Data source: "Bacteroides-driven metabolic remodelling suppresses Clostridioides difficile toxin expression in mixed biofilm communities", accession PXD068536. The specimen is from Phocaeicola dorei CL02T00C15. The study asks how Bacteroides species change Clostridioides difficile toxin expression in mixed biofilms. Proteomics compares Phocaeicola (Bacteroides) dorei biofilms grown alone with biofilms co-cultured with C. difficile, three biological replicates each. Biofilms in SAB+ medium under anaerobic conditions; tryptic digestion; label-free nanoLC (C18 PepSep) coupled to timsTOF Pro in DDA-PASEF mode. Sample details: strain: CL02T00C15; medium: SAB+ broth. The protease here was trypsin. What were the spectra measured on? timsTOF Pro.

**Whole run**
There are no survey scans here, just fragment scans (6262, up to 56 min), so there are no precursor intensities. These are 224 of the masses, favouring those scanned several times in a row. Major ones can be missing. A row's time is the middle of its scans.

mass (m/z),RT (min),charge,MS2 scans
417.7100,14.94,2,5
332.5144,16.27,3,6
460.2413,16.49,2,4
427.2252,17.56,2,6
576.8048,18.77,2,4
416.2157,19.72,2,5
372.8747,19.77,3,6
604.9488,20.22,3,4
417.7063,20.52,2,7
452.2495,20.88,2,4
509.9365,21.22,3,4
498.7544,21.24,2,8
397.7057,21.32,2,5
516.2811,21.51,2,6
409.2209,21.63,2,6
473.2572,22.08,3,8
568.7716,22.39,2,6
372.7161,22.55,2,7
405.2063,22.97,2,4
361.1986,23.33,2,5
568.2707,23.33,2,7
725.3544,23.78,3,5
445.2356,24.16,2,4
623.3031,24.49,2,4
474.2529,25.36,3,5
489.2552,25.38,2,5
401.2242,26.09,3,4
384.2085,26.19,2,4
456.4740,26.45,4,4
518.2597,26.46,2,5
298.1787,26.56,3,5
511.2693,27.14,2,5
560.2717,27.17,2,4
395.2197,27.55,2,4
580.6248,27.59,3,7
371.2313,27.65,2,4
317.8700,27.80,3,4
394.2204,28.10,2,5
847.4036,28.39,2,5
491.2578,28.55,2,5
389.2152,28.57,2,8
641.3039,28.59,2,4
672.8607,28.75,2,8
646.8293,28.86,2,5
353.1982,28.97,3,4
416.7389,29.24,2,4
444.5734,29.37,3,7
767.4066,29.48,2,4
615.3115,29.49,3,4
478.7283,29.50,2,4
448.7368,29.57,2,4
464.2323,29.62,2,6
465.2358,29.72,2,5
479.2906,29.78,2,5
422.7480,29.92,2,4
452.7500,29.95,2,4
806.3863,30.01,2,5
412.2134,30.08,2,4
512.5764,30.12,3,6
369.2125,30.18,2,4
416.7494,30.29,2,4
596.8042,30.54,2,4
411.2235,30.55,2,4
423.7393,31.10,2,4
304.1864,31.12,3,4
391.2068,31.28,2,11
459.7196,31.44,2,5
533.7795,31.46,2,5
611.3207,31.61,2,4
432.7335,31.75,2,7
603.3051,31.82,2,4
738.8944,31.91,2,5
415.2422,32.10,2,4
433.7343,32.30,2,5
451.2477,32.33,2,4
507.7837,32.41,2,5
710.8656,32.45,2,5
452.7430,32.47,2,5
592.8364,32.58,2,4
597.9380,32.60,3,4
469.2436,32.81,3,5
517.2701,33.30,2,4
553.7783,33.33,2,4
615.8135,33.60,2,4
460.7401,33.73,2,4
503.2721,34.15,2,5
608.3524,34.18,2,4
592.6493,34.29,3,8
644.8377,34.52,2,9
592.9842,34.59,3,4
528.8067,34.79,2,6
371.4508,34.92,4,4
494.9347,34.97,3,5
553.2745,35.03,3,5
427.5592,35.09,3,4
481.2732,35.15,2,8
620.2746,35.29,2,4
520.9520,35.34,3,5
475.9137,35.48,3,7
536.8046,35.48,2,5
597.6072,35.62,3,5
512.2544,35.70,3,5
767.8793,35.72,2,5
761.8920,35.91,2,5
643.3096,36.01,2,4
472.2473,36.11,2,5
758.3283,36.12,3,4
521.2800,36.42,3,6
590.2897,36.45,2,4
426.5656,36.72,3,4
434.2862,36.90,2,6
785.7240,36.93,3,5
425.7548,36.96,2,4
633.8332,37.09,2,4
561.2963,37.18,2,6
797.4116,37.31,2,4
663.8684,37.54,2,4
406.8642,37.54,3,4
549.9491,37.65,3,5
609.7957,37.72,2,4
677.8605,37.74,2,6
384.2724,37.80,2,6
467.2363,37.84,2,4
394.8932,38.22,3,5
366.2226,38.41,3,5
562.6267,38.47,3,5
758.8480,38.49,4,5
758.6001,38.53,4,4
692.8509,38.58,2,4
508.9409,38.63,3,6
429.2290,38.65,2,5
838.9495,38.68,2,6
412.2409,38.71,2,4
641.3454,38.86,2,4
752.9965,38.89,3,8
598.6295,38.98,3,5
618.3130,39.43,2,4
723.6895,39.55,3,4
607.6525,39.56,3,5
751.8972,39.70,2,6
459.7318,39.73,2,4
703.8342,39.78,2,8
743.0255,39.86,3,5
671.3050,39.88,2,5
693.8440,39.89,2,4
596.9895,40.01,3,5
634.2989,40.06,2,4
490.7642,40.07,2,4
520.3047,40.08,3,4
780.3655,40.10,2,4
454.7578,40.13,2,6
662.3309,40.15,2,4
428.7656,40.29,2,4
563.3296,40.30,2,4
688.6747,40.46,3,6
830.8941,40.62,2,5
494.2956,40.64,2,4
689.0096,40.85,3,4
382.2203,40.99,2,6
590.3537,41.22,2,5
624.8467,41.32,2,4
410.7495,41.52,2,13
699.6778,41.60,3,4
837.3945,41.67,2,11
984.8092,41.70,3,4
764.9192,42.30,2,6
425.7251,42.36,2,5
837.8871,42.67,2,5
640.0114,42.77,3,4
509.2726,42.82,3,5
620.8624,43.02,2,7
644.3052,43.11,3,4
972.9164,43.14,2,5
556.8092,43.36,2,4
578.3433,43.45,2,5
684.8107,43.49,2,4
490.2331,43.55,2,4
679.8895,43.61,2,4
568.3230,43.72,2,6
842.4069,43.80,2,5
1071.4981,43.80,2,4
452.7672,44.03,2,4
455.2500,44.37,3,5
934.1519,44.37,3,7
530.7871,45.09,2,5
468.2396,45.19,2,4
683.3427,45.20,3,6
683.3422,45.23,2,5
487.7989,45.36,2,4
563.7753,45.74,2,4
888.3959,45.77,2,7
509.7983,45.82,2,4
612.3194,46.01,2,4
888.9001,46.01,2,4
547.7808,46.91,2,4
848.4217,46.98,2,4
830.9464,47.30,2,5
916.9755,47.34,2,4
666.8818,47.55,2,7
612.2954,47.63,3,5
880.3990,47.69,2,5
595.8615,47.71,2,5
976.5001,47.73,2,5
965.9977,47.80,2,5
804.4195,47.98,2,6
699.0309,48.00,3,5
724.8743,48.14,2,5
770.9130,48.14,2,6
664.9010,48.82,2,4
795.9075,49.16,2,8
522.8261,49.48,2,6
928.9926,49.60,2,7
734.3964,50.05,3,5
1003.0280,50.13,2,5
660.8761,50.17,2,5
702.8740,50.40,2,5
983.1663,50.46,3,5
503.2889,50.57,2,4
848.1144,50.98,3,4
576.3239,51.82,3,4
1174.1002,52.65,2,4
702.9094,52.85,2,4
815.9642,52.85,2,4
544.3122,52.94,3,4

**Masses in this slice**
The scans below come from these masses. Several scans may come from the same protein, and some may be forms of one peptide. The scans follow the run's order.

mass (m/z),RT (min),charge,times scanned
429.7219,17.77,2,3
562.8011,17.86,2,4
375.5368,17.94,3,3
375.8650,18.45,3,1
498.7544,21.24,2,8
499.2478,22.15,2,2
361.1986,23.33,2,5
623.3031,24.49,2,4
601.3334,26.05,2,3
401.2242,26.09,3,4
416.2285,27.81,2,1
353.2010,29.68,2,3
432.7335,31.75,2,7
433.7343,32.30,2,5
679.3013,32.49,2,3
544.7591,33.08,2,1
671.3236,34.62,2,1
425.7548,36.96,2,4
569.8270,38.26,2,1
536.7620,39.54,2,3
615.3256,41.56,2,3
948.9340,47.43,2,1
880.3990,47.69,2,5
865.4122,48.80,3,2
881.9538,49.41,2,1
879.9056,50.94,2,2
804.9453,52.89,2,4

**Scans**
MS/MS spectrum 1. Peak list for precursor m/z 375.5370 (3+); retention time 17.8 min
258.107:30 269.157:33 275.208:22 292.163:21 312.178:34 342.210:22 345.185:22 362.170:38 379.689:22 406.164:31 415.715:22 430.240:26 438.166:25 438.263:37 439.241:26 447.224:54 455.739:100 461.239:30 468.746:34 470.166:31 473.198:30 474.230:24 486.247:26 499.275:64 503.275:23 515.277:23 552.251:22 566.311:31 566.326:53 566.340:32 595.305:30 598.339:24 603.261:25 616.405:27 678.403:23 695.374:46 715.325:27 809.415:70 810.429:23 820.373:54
Match: TLTNEQYKK
How sure: 99%
Competing matches: none found
Labelled peaks:
- y2 +KK, 275.208
- y3 +Y, 438.263
- y4 +Q, 566.326
- y5 +E, 695.374
- y6 +N, 809.415
- y7^2 +T, 455.739
- y7-NH3^2, 447.224
- y8-H2O^2, 503.275
- TNEQ internal, 473.198

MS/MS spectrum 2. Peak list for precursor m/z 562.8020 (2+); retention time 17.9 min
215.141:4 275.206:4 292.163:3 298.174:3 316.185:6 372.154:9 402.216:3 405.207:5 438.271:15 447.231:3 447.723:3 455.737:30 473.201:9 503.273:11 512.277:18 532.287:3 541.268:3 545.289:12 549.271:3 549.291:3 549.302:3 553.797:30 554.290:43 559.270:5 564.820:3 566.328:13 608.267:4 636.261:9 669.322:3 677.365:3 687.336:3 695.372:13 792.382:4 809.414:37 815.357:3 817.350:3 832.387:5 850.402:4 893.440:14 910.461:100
The same neutral mass as scan 1, at another charge and at about the same time. Shared peaks include scan 1's y2, y3, y4, y5, y6 and y7^2.
Match: TLTNEQYKK
How sure: 99%
Competing matches: none found
Labelled peaks:
- y2 +KK, 275.206
- y3 +Y, 438.271
- y4 +Q, 566.328
- y5 +E, 695.372
- y6 +N, 809.414
- y6^2, 405.207
- y7 +T, 910.461
- y7^2, 455.737
- y8^2 +L, 512.277
- b2 +TL, 215.141
- b3 +T, 316.185
- b5 +NE, 559.270
- b6 +Q, 687.336
- b7 +Y, 850.402
- y4-NH3, 549.302
- y5-H2O, 677.365
- y6-NH3, 792.382
- y7-NH3, 893.440
- y8-H2O^2, 503.273
- b3-H2O, 298.174
- b5-H2O, 541.268
- b6-H2O, 669.322
- b7-H2O, 832.387
- parent-H2O^2, 553.797
- parent-NH3^2, 554.290
- YK internal, 292.163
- TNEQ internal, 473.201

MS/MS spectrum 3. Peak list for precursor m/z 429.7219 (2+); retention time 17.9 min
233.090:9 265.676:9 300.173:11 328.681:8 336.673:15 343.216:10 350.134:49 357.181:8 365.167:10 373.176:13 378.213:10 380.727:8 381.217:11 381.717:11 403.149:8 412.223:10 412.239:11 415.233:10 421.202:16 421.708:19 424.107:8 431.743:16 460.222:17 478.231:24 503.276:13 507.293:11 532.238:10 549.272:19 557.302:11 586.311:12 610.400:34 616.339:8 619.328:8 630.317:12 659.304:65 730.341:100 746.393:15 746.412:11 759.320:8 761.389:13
Match: KADYAYK
How sure: 90%
Competing matches: none found
Labelled peaks:
- y3 +AYK, 381.217
- y5 +DY, 659.304
- y6 +A, 730.341
- b4, 478.231
- b5 +A, 549.272
- b4-H2O, 460.222
- b5-NH3, 532.238
- parent-NH3^2, 421.202
- ADY internal, 350.134

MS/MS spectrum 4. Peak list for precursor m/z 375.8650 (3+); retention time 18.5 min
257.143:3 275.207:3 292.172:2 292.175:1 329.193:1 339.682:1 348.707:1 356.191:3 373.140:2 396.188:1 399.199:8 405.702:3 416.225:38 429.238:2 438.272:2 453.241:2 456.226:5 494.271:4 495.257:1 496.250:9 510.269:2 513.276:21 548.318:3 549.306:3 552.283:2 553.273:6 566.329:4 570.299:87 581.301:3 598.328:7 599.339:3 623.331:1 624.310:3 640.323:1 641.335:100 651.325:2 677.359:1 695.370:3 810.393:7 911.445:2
Compared with scan 2, this peptide measures about 0.98 Da heavier. The peaks in common include that scan's y2, y3, y4 and y5. Moved by the same mass, divided by the ion's charge: that scan's y6 to 810.393, y6^2 to 405.702, y7 to 911.445, y7^2 to 456.226.
Match: TLTN(deam)EQYKK
How sure: 90%
Competing matches: none found
Labelled peaks:
- y2 +KK, 275.207
- y3 +Y, 438.272
- y4 +Q, 566.329
- y5 +E, 695.370
- y6 +N(deam), 810.393
- y6^2, 405.702
- y7 +T, 911.445
- y7^2, 456.226
- y4-H2O, 548.318
- y4-NH3, 549.306
- y5-H2O, 677.359

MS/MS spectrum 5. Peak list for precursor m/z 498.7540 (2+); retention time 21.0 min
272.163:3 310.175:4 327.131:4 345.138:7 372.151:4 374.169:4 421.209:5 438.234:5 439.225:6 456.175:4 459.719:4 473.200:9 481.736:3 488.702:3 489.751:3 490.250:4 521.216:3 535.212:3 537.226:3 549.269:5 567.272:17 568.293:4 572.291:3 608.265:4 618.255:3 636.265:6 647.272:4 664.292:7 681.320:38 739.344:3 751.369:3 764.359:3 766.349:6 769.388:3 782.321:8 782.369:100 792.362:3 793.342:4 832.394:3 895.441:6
Against scan 1, this peptide measures about 128.10 Da lighter. Shifted by that mass: scan 1's y3 to 310.175 (y2 here), y4 to 438.234 (y3 here), y5 to 567.272 (y4 here), y6 to 681.320 (y5 here).
Match: TLTNEQYK
How sure: 99%
Competing matches: none found
Labelled peaks:
- y2 +YK, 310.175
- y3 +Q, 438.234
- y4 +E, 567.272
- y5 +N, 681.320
- y6 +T, 782.369
- y7 +L, 895.441
- y3-NH3, 421.209
- y4-H2O, 549.269
- y5-NH3, 664.292
- y6-H2O, 764.359
- y7-H2O^2, 439.225
- b7-H2O, 832.394
- parent-H2O^2, 489.751
- TNE-H2O internal, 327.131
- TNE internal, 345.138
- NEQ internal, 372.151
- TNEQ internal, 473.200
- NEQY internal, 535.212
- parent-H2O^2+i, 490.250

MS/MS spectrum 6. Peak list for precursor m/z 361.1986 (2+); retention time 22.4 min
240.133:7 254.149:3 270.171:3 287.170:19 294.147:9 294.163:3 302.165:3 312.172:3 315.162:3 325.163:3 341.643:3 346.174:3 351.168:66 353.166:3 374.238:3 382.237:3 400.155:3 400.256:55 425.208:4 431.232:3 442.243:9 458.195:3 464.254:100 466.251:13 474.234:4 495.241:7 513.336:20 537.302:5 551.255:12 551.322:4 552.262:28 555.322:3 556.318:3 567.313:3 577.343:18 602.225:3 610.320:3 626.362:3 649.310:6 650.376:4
Match: GSIIGM(ox)K
How sure: 98%
Competing matches: none found
Labelled peaks:
- y2 +M(ox)K, 294.147
- y3 +G, 351.168
- y4 +I, 464.254
- y5 +I, 577.343
- y3-CH4SO, 287.170
- y4-CH4SO, 400.256
- y5-CH4SO, 513.336
- b3-H2O, 240.133
- IIGM(ox) internal, 431.232

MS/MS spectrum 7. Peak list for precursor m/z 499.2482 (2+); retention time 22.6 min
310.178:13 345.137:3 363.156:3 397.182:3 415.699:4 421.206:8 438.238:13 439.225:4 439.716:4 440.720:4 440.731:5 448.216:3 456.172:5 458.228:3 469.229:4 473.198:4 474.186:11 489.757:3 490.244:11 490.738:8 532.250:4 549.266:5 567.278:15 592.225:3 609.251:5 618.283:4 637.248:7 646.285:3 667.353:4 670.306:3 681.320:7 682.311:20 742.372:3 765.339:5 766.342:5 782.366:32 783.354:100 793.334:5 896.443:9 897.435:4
Against scan 5, the neutral mass is about 0.99 Da heavier. Recurring here: scan 5's y2, y3 and y4. Moved by the same mass: that scan's y5 to 682.311, y6 to 783.354, y7 to 896.443.
Match: TLTN(deam)EQYK
How sure: 98%
Competing matches: none found
Labelled peaks:
- y2 +YK, 310.178
- y3 +Q, 438.238
- y4 +E, 567.278
- y5 +N(deam), 682.311
- y6 +T, 783.354
- y7 +L, 896.443
- y3-NH3, 421.206
- y4-H2O, 549.266
- y6-H2O, 765.339
- y7-H2O^2, 439.716
- b6-H2O, 670.306
- parent-H2O^2, 490.244
- parent-NH3^2, 490.738
- TN(deam)EQ internal, 474.186

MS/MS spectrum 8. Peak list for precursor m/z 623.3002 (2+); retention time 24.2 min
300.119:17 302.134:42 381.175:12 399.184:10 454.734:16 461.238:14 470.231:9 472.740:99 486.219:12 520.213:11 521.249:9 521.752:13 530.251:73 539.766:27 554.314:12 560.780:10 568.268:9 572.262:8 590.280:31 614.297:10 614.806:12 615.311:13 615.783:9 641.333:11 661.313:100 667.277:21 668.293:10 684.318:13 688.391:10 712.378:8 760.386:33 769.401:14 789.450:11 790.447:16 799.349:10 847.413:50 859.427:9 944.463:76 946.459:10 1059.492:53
Match: SVDPSVAEEANK
How sure: 99%
Competing matches: none found
Labelled peaks:
- y4, 461.238
- y5 +E, 590.280
- y6 +A, 661.313
- y7 +V, 760.386
- y8 +S, 847.413
- y9 +P, 944.463
- y9^2, 472.740
- y10 +D, 1059.492
- y10^2, 530.251
- b3 +SVD, 302.134
- b4 +P, 399.184
- b5 +S, 486.219
- y5-H2O, 572.262
- y10-H2O^2, 521.249
- b4-H2O, 381.175
- parent-H2O^2, 614.297
- DPS internal, 300.119

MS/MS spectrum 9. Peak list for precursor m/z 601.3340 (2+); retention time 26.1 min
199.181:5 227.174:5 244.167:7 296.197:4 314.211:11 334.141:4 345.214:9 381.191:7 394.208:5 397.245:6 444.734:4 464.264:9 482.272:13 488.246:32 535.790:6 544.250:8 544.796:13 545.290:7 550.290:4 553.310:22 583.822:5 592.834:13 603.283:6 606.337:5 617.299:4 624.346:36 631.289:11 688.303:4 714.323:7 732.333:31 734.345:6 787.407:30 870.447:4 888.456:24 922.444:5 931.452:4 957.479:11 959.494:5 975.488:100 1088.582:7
Match: LISTYAAHTPK
How sure: 99%
Competing matches: none found
Labelled peaks:
- y2 +PK, 244.167
- y3 +T, 345.214
- y4 +H, 482.272
- y5 +A, 553.310
- y6 +A, 624.346
- y7 +Y, 787.407
- y7^2, 394.208
- y8 +T, 888.456
- y8^2, 444.734
- y9 +S, 975.488
- y9^2, 488.246
- y10 +I, 1088.582
- y10^2, 544.796
- b2 +LI, 227.174
- b3 +S, 314.211
- y4-H2O, 464.264
- y6-H2O, 606.337
- y8-H2O, 870.447
- y9-H2O, 957.479
- y10-H2O^2, 535.790
- b3-H2O, 296.197
- b4-H2O, 397.245
- a2, 199.181
- AAHT internal, 381.191

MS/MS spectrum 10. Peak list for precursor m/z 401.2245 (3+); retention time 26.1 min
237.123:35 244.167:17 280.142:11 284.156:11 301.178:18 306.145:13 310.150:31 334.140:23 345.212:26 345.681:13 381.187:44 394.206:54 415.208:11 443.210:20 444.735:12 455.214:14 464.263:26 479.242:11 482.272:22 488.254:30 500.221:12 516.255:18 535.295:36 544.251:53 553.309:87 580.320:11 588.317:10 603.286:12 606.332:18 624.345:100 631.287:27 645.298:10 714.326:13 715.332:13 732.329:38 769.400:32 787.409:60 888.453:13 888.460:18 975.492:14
The same neutral mass as scan 9, in a different charge state and at about the same time. The peaks in common include that scan's y5, y6, y7, y7^2, y8, y8^2, y9 and y9^2.
Match: LISTYAAHTPK
How sure: 99%
Competing matches: none found
Labelled peaks:
- y2 +PK, 244.167
- y3 +T, 345.212
- y4 +H, 482.272
- y5 +A, 553.309
- y6 +A, 624.345
- y7 +Y, 787.409
- y7^2, 394.206
- y8 +T, 888.460
- y8^2, 444.735
- y9 +S, 975.492
- y9^2, 488.254
- y4-H2O, 464.263
- y5-H2O, 535.295
- y6-H2O, 606.332
- y7-H2O, 769.400
- y9-H2O^2, 479.242
- AAH internal, 280.142
- YAA internal, 306.145
- AHT internal, 310.150
- AAHT internal, 381.187

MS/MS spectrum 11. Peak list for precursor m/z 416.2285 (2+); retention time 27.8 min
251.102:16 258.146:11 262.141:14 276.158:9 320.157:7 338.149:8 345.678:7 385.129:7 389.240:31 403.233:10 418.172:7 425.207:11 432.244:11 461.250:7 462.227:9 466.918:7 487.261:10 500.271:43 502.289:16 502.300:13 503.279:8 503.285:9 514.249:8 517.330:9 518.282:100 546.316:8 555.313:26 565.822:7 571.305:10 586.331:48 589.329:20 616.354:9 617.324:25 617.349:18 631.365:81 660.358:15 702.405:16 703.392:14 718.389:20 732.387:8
Match: EAIELEK
How sure: 98%
Competing matches: none found
Labelled peaks:
- y2 +EK, 276.158
- y3 +L, 389.240
- y4 +E, 518.282
- y5 +I, 631.365
- y6 +A, 702.405
- y2-H2O, 258.146
- y4-H2O, 500.271
- b4-H2O, 425.207

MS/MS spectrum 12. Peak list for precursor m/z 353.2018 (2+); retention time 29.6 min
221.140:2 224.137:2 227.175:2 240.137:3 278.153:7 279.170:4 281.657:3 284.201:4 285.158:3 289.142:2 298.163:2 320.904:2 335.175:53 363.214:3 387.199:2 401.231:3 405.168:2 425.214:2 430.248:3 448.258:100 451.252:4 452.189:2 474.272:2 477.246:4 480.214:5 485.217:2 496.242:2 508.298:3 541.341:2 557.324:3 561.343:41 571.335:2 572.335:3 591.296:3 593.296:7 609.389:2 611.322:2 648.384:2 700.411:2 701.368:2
Against scan 6, this peptide measures about 15.99 Da lighter. Moved by the same mass: that scan's y2 to 278.153, y3 to 335.175, y4 to 448.258, y5 to 561.343.
Match: GSIIGMK
How sure: 99%
Competing matches: none found
Labelled peaks:
- y2 +MK, 278.153
- y3 +G, 335.175
- y4 +I, 448.258
- y5 +I, 561.343
- y4-H2O, 430.248
- b3-H2O, 240.137
- II internal, 227.175

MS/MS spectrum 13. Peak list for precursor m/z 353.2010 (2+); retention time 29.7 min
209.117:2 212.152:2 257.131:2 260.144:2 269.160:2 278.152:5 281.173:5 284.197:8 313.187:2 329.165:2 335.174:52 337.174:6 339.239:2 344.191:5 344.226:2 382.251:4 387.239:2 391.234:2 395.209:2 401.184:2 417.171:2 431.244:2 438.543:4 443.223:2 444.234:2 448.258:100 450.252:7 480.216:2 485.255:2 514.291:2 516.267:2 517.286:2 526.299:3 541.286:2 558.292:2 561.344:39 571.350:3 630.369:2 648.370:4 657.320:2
The same precursor as scan 12 and at about the same time. Shared peaks include that scan's y2, y3, y4 and y5.
Match: GSIIGMK
How sure: 99%
Competing matches: none found
Labelled peaks:
- y2 +MK, 278.152
- y3 +G, 335.174
- y4 +I, 448.258
- y5 +I, 561.344
- y5^2, 281.173
- y6 +S, 648.370
- y2-H2O, 260.144
- y6-H2O, 630.369
- b6-H2O, 541.286
- parent-H2O^2, 344.191
- IIG internal, 284.197

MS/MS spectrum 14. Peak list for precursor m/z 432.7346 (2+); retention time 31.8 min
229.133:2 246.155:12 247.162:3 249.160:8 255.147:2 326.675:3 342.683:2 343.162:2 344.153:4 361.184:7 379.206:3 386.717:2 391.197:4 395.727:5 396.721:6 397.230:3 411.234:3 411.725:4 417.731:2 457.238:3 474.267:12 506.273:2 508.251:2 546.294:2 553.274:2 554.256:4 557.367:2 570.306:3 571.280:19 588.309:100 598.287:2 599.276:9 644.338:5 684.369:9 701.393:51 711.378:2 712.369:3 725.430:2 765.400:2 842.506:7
Match: YLNLDAR
How sure: 99%
Competing matches: none found
Labelled peaks:
- y2 +AR, 246.155
- y3 +D, 361.184
- y4 +L, 474.267
- y5 +N, 588.309
- y6 +L, 701.393
- b3 +YLN, 391.197
- y2-NH3, 229.133
- y3-NH3, 344.153
- y4-NH3, 457.238
- y5-NH3, 571.280
- y6-NH3, 684.369
- y6-NH3^2, 342.683
- a2, 249.160
- NLD internal, 343.162

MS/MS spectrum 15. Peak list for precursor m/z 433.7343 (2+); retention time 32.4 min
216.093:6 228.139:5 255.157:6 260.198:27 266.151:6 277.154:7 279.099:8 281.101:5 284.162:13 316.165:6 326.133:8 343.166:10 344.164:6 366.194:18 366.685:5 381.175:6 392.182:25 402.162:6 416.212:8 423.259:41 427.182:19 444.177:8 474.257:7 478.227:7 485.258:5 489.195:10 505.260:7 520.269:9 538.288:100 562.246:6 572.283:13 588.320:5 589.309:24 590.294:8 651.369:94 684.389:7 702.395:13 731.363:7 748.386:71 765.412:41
Match: TNLDYLK
How sure: 99%
Competing matches: none found
Labelled peaks:
- y2 +LK, 260.198
- y3 +Y, 423.259
- y4 +D, 538.288
- y5 +L, 651.369
- y6 +N, 765.412
- y6-NH3, 748.386
- b4-NH3, 427.182
- YL internal, 277.154
- DY internal, 279.099
- LDY internal, 392.182

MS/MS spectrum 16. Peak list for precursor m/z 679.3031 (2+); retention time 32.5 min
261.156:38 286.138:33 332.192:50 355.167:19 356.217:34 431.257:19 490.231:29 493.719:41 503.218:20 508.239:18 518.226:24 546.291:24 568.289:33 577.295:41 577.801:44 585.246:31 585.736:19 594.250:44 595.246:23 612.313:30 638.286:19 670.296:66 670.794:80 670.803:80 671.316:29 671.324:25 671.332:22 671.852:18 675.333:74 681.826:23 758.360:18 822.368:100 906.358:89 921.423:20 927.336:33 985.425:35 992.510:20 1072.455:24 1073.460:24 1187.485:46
Match: GLDSYM(ox)EDVANK
How sure: 99%
Competing matches: none found
Labelled peaks:
- y2 +NK, 261.156
- y3 +A, 332.192
- y4 +V, 431.257
- y5 +D, 546.291
- y6 +E, 675.333
- y7 +M(ox), 822.368
- y8 +Y, 985.425
- y9 +S, 1072.455
- y10 +D, 1187.485
- y10^2, 594.250
- b3 +GLD, 286.138
- b8, 927.336
- y8-CH4SO, 921.423
- y10-H2O^2, 585.246
- y10-NH3^2, 585.736
- b4-H2O, 355.167
- b5-H2O, 518.226
- parent-H2O^2, 670.296
- parent-NH3^2, 670.794
- parent-H2O^2+i, 670.803
- y9+i, 1073.460

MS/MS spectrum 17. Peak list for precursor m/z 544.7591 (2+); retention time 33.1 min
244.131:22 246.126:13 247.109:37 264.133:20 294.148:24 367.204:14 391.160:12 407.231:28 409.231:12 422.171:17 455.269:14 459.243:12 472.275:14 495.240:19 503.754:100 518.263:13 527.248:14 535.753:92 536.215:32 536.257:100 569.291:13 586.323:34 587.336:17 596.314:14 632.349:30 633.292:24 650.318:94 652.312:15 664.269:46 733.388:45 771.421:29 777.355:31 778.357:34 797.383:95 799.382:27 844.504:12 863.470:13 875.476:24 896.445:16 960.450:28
Match: QYFNELM(ox)K
How sure: 99%
Competing matches: none found
Labelled peaks:
- y2 +M(ox)K, 294.148
- y3 +L, 407.231
- y5 +NE, 650.318
- y6 +F, 797.383
- y7 +Y, 960.450
- y4-CH4SO, 472.275
- y4-H2O, 518.263
- y5-CH4SO, 586.323
- y5-NH3, 633.292
- y6-CH4SO, 733.388
- y7-CH4SO, 896.445
- b3-NH3, 422.171
- b4-NH3, 536.215
- b5-H2O, 664.269
- b6-H2O, 777.355
- a2, 264.133
- parent-H2O^2, 535.753
- FNE internal, 391.160
- parent-H2O^2+i, 536.257

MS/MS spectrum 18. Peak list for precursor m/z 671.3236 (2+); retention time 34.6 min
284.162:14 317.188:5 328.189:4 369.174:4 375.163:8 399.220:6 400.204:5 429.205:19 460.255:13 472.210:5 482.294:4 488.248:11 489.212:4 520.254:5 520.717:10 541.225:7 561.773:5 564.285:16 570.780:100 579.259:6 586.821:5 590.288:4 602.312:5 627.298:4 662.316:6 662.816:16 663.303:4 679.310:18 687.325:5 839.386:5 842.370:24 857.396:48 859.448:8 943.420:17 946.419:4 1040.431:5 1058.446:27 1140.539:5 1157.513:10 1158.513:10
Match: ALVDTYDNMATK
How sure: 99%
Competing matches: none found
Labelled peaks:
- y5, 564.285
- y6 +D, 679.310
- y7 +Y, 842.370
- y8 +T, 943.420
- y8^2, 472.210
- y9 +D, 1058.446
- y10 +V, 1157.513
- y10^2, 579.259
- b4, 399.220
- y9-H2O, 1040.431
- y9-H2O^2, 520.717
- parent-H2O^2, 662.316
- parent-NH3^2, 662.816
- LVD internal, 328.189
- y10+i, 1158.513

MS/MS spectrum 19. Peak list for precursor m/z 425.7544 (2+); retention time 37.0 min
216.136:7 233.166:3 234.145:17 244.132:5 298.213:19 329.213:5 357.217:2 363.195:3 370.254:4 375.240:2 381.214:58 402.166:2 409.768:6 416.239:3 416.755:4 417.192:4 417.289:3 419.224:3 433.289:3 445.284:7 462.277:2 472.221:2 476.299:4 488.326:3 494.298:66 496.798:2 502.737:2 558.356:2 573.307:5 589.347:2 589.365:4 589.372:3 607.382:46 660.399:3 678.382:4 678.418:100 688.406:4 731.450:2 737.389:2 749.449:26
Match: TAAILFSK
How sure: 98%
Competing matches: none found
Labelled peaks:
- y2 +SK, 234.145
- y3 +F, 381.214
- y4 +L, 494.298
- y5 +I, 607.382
- y6 +A, 678.418
- y7 +A, 749.449
- b3 +TAA, 244.132
- b4 +I, 357.217
- y5-H2O, 589.372
- y6-H2O, 660.399
- y7-H2O, 731.450
- a3, 216.136
- parent-H2O^2, 416.755
- AIL internal, 298.213
- AILF internal, 445.284

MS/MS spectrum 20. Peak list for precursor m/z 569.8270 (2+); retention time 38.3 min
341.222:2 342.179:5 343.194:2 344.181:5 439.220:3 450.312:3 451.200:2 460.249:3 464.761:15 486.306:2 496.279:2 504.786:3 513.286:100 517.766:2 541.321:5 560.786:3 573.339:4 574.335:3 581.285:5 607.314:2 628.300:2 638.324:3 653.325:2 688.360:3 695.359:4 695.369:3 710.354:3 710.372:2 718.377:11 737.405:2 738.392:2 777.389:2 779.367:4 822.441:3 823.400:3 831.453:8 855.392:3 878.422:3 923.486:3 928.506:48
Match: LPPLGLNETGK
How sure: 90%
Competing matches: none found
Labelled peaks:
- y7, 718.377
- y8 +L, 831.453
- y9 +P, 928.506
- y9^2, 464.761
- y10^2 +P, 513.286

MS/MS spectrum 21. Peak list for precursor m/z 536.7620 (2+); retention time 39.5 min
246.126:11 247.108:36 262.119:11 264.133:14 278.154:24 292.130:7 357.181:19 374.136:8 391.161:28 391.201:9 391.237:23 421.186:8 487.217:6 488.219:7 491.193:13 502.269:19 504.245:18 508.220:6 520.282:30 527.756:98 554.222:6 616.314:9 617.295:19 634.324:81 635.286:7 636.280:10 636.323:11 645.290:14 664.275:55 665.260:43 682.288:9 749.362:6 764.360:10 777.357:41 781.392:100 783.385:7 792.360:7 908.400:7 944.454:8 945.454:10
Compared with scan 17, this peptide measures about 15.99 Da lighter. Shifted by that mass: scan 17's y2 to 278.154, y3 to 391.237, y5 to 634.324, y6 to 781.392, y7 to 944.454.
Match: QYFNELMK
How sure: 99%
Competing matches: none found
Labelled peaks:
- y2 +MK, 278.154
- y3 +L, 391.237
- y4 +E, 520.282
- y5 +N, 634.324
- y6 +F, 781.392
- y6^2, 391.201
- y7 +Y, 944.454
- b2 +QY, 292.130
- b5 +FNE, 682.288
- y4-H2O, 502.269
- y5-H2O, 616.314
- y5-NH3, 617.295
- y6-NH3, 764.360
- b3-H2O, 421.186
- b5-H2O, 664.275
- b5-NH3, 665.260
- b6-H2O, 777.357
- b7-H2O, 908.400
- a2, 264.133
- parent-H2O^2, 527.756
- FN internal, 262.119
- FNE internal, 391.161
- NELM internal, 488.219
- FNEL internal, 504.245
- YFNE internal, 554.222
- y7+i, 945.454

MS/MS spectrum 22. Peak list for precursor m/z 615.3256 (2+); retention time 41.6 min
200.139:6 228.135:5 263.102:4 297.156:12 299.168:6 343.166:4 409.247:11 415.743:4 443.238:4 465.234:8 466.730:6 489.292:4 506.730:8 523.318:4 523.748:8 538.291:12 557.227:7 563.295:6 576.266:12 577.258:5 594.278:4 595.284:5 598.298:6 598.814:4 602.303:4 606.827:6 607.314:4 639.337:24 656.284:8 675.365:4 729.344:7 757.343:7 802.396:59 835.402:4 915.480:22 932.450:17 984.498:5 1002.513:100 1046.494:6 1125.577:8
Match: NISIYTEYVK
How sure: 99%
Competing matches: none found
Labelled peaks:
- y3 +YVK, 409.247
- y4 +E, 538.291
- y5 +T, 639.337
- y6 +Y, 802.396
- y7 +I, 915.480
- y8 +S, 1002.513
- b2 +NI, 228.135
- y8-H2O, 984.498
- b3-H2O, 297.156
- a2, 200.139
- SIYT internal, 465.234
- YTEY internal, 557.227

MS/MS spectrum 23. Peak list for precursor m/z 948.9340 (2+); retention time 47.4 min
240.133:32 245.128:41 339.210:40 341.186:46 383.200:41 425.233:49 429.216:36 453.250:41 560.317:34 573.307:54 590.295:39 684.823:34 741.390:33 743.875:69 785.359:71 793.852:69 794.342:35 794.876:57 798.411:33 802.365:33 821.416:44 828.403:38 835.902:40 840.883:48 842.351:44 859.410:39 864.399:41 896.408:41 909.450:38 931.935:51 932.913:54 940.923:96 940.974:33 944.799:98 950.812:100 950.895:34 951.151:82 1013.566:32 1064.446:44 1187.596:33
Match: LKDYQTDFDFNQSLY
How sure: 60%
Competing matches: anything else 40%
Labelled peaks:
- b7, 864.399

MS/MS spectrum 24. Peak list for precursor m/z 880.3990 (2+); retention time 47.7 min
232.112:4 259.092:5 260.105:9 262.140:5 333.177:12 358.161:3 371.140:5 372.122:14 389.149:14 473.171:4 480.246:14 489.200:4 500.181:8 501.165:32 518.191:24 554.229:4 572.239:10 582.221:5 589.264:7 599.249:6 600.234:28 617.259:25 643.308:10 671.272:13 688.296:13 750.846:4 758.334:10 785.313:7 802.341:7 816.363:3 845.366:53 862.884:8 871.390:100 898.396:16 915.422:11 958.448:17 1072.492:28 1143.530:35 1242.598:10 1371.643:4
Match: QMEEVANISDYFADK
How sure: 99%
Competing matches: none found
Labelled peaks:
- y2 +DK, 262.140
- y3 +A, 333.177
- y4 +F, 480.246
- y5 +Y, 643.308
- y6 +D, 758.334
- y7 +S, 845.366
- y8 +I, 958.448
- y9 +N, 1072.492
- y10 +A, 1143.530
- y11 +V, 1242.598
- y12 +E, 1371.643
- y13^2 +E, 750.846
- y14^2 +M, 816.363
- b2 +QM, 260.105
- b3 +E, 389.149
- b4 +E, 518.191
- b5 +V, 617.259
- b6 +A, 688.296
- b7 +N, 802.341
- b8 +I, 915.422
- b3-H2O, 371.140
- b3-NH3, 372.122
- b4-H2O, 500.181
- b4-NH3, 501.165
- b5-H2O, 599.249
- b5-NH3, 600.234
- b6-NH3, 671.272
- b7-NH3, 785.313
- b8-NH3, 898.396
- a2, 232.112
- a5, 589.264
- parent-H2O^2, 871.390
- EE internal, 259.092
- EEV internal, 358.161
- MEEV internal, 489.200

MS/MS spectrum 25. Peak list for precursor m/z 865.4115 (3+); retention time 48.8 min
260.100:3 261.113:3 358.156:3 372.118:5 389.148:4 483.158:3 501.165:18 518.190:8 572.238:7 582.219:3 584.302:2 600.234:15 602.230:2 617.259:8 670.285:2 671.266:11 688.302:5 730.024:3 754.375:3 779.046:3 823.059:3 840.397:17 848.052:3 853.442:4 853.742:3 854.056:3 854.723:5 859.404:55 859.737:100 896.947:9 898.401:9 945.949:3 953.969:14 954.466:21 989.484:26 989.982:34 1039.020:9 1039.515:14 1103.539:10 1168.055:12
Compared with scan 24, the neutral mass is about 834.43 Da heavier. The peaks in common include that scan's b3, b4, b5 and b6. Moved by the same mass, divided by the ion's charge: that scan's y13^2 to 1168.055 (y21^2 here).
Match: QMEEVANISDYFADKVQSASYAK
How sure: 90%
Competing matches: none found
Labelled peaks:
- y7, 754.375
- y8 +V, 853.442
- y11^2 +ADK, 584.302
- y15^2, 840.397
- y16^2 +I, 896.947
- y17^2 +N, 953.969
- y18^2 +A, 989.484
- y19^2 +V, 1039.020
- y20^2 +E, 1103.539
- y21^2 +E, 1168.055
- y21^3, 779.046
- b3 +QME, 389.148
- b4 +E, 518.190
- b5 +V, 617.259
- b6 +A, 688.302
- b3-NH3, 372.118
- b4-NH3, 501.165
- b5-NH3, 600.234
- b6-H2O, 670.285
- b6-NH3, 671.266
- b8-NH3, 898.401
- parent-H2O^3, 859.404
- parent-NH3^3, 859.737
- y17^2+i, 954.466
- y18^2+i, 989.982
- y19^2+i, 1039.515

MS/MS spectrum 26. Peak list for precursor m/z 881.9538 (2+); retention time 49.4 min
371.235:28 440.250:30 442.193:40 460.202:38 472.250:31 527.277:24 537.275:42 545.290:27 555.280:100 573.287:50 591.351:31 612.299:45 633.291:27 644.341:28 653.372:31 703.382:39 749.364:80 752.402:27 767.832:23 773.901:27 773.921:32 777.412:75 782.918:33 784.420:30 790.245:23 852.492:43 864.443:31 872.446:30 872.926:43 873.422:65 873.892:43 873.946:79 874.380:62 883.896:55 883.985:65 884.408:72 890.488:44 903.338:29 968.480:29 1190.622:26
Match: GDSVTIGGWIGETTTIR
How sure: 90%
Competing matches: none found
Labelled peaks:
- y5, 591.351
- y7 +GE, 777.412
- y8 +I, 890.488
- y11 +GGW, 1190.622
- y14^2 +VTI, 752.402
- b5, 460.202
- b6 +I, 573.287
- b9 +GGW, 873.422
- y3-H2O, 371.235
- b5-H2O, 442.193
- b6-H2O, 555.280
- b7-H2O, 612.299
- b10-H2O, 968.480
- a6, 545.290

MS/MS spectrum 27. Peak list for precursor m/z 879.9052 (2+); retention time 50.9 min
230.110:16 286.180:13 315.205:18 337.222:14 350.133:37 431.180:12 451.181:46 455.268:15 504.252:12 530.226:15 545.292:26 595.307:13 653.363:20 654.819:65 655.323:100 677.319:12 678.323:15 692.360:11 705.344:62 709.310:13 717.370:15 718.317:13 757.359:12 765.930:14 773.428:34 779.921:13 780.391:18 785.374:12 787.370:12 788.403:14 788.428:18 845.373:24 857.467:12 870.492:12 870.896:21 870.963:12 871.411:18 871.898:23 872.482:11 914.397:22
Match: DAYTPWM(ox)SVFTEAPK
How sure: 90%
Competing matches: none found
Labelled peaks:
- y3 +APK, 315.205
- y5 +TE, 545.292
- y6 +F, 692.360
- y11^2, 654.819
- y12^2 +T, 705.344
- b3 +DAY, 350.133
- b4 +T, 451.181
- y7-H2O, 773.428
- y9-H2O^2, 504.252
- b5-H2O, 530.226
- parent-H2O^2, 870.896
- y11^2+i, 655.323

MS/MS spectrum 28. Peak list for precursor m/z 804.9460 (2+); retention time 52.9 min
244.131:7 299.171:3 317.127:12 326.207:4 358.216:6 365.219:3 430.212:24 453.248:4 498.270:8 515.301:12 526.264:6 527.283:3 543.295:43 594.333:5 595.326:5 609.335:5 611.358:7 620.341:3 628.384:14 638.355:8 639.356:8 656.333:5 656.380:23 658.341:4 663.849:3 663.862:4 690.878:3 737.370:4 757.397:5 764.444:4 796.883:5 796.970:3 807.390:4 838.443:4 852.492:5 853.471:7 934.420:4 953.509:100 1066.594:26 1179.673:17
Match: GQMILIPVTFYAQK
How sure: 90%
Competing matches: none found
Labelled peaks:
- y5, 656.333
- y8 +PVT, 953.509
- y9 +I, 1066.594
- y10 +L, 1179.673
- b3 +GQM, 317.127
- b4 +I, 430.212
- b5 +L, 543.295
- b6 +I, 656.380
- b8 +PV, 852.492
- y7-H2O, 838.443
- b5-NH3, 526.264
- b6-NH3, 639.356
- a5, 515.301
- a6, 628.384
- MIL internal, 358.216

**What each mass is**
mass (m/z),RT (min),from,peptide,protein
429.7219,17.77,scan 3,KADYAYK,Tetratricopeptide repeat protein (A0A0K2HKE3)
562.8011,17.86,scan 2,TLTNEQYKK,Uncharacterized protein (A0A076J3A5)
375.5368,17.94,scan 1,TLTNEQYKK,Uncharacterized protein (A0A076J3A5)
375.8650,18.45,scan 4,TLTN(deam)EQYKK,Uncharacterized protein (A0A076J3A5)
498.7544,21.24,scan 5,TLTNEQYK,Uncharacterized protein (A0A076J3A5)
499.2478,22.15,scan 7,TLTN(deam)EQYK,Uncharacterized protein (A0A076J3A5)
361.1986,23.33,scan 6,GSIIGM(ox)K,Tetratricopeptide repeat protein (A0A0K2HKE3)
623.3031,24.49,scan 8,SVDPSVAEEANK,Tetratricopeptide repeat protein (A0A0K2HKE3)
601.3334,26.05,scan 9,LISTYAAHTPK,Tetratricopeptide repeat protein (A0A0K2HKE3)
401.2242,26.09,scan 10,LISTYAAHTPK,Tetratricopeptide repeat protein (A0A0K2HKE3)
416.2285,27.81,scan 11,EAIELEK,Tetratricopeptide repeat protein (A0A0K2HKE3)
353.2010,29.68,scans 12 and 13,GSIIGMK,Tetratricopeptide repeat protein (A0A0K2HKE3)
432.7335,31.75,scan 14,YLNLDAR,Uncharacterized protein (A0A076J3A5)
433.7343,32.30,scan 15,TNLDYLK,Tetratricopeptide repeat protein (A0A0K2HKE3)
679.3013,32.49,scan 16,GLDSYM(ox)EDVANK,Uncharacterized protein (A0A076J3A5)
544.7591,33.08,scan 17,QYFNELM(ox)K,Tetratricopeptide repeat protein (A0A0K2HKE3)
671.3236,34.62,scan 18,ALVDTYDNMATK,DUF3869 domain-containing protein (A0AAX2R639)
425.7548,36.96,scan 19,TAAILFSK,Tetratricopeptide repeat protein (A0A0K2HKE3)
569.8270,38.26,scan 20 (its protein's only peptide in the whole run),LPPLGLNETGK,Peptidyl-prolyl cis-trans isomerase (A0A858XRG1) (rests on one peptide)
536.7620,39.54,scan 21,QYFNELMK,Tetratricopeptide repeat protein (A0A0K2HKE3)
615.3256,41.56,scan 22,NISIYTEYVK,Tetratricopeptide repeat protein (A0A0K2HKE3)
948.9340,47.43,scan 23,LKDYQTDFDFNQSLY (uncertain),"rfbC, if the peptide is right"
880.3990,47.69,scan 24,QMEEVANISDYFADK,Uncharacterized protein (A0A076J3A5)
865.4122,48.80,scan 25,QMEEVANISDYFADKVQSASYAK,Uncharacterized protein (A0A076J3A5)
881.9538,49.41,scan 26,GDSVTIGGWIGETTTIR,Tetratricopeptide repeat protein (A0A0K2HKE3)
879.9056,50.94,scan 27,DAYTPWM(ox)SVFTEAPK,Tetratricopeptide repeat protein (A0A0K2HKE3)
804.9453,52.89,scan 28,GQMILIPVTFYAQK,DUF3869 domain-containing protein (A0AAX2R639)

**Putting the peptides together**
- Scans 1, 2, 4, 5, 7, 14, 16, 24 and 25: 6 peptides of Uncharacterized protein (CE91St7_28620, A0A076J3A5). These scans cover residues 41-70, 92-100 and 113-124 of its 124 residues.
- Scans 3, 6, 8, 9, 10, 11, 12, 13, 15, 17, 19, 21, 22, 26 and 27: 11 peptides of Tetratricopeptide repeat protein (DWW04_04920, A0A0K2HKE3). These scans cover residues 43-52, 58-72, 100-107, 130-136, 157-163, 254-260, 327-341, 401-423 and 435-451 of its 451 residues.
- Scans 18 and 28: 2 peptides of DUF3869 domain-containing protein (E1J06_15280, A0AAX2R639). These scans cover residues 108-121 and 201-212 of its 289 residues.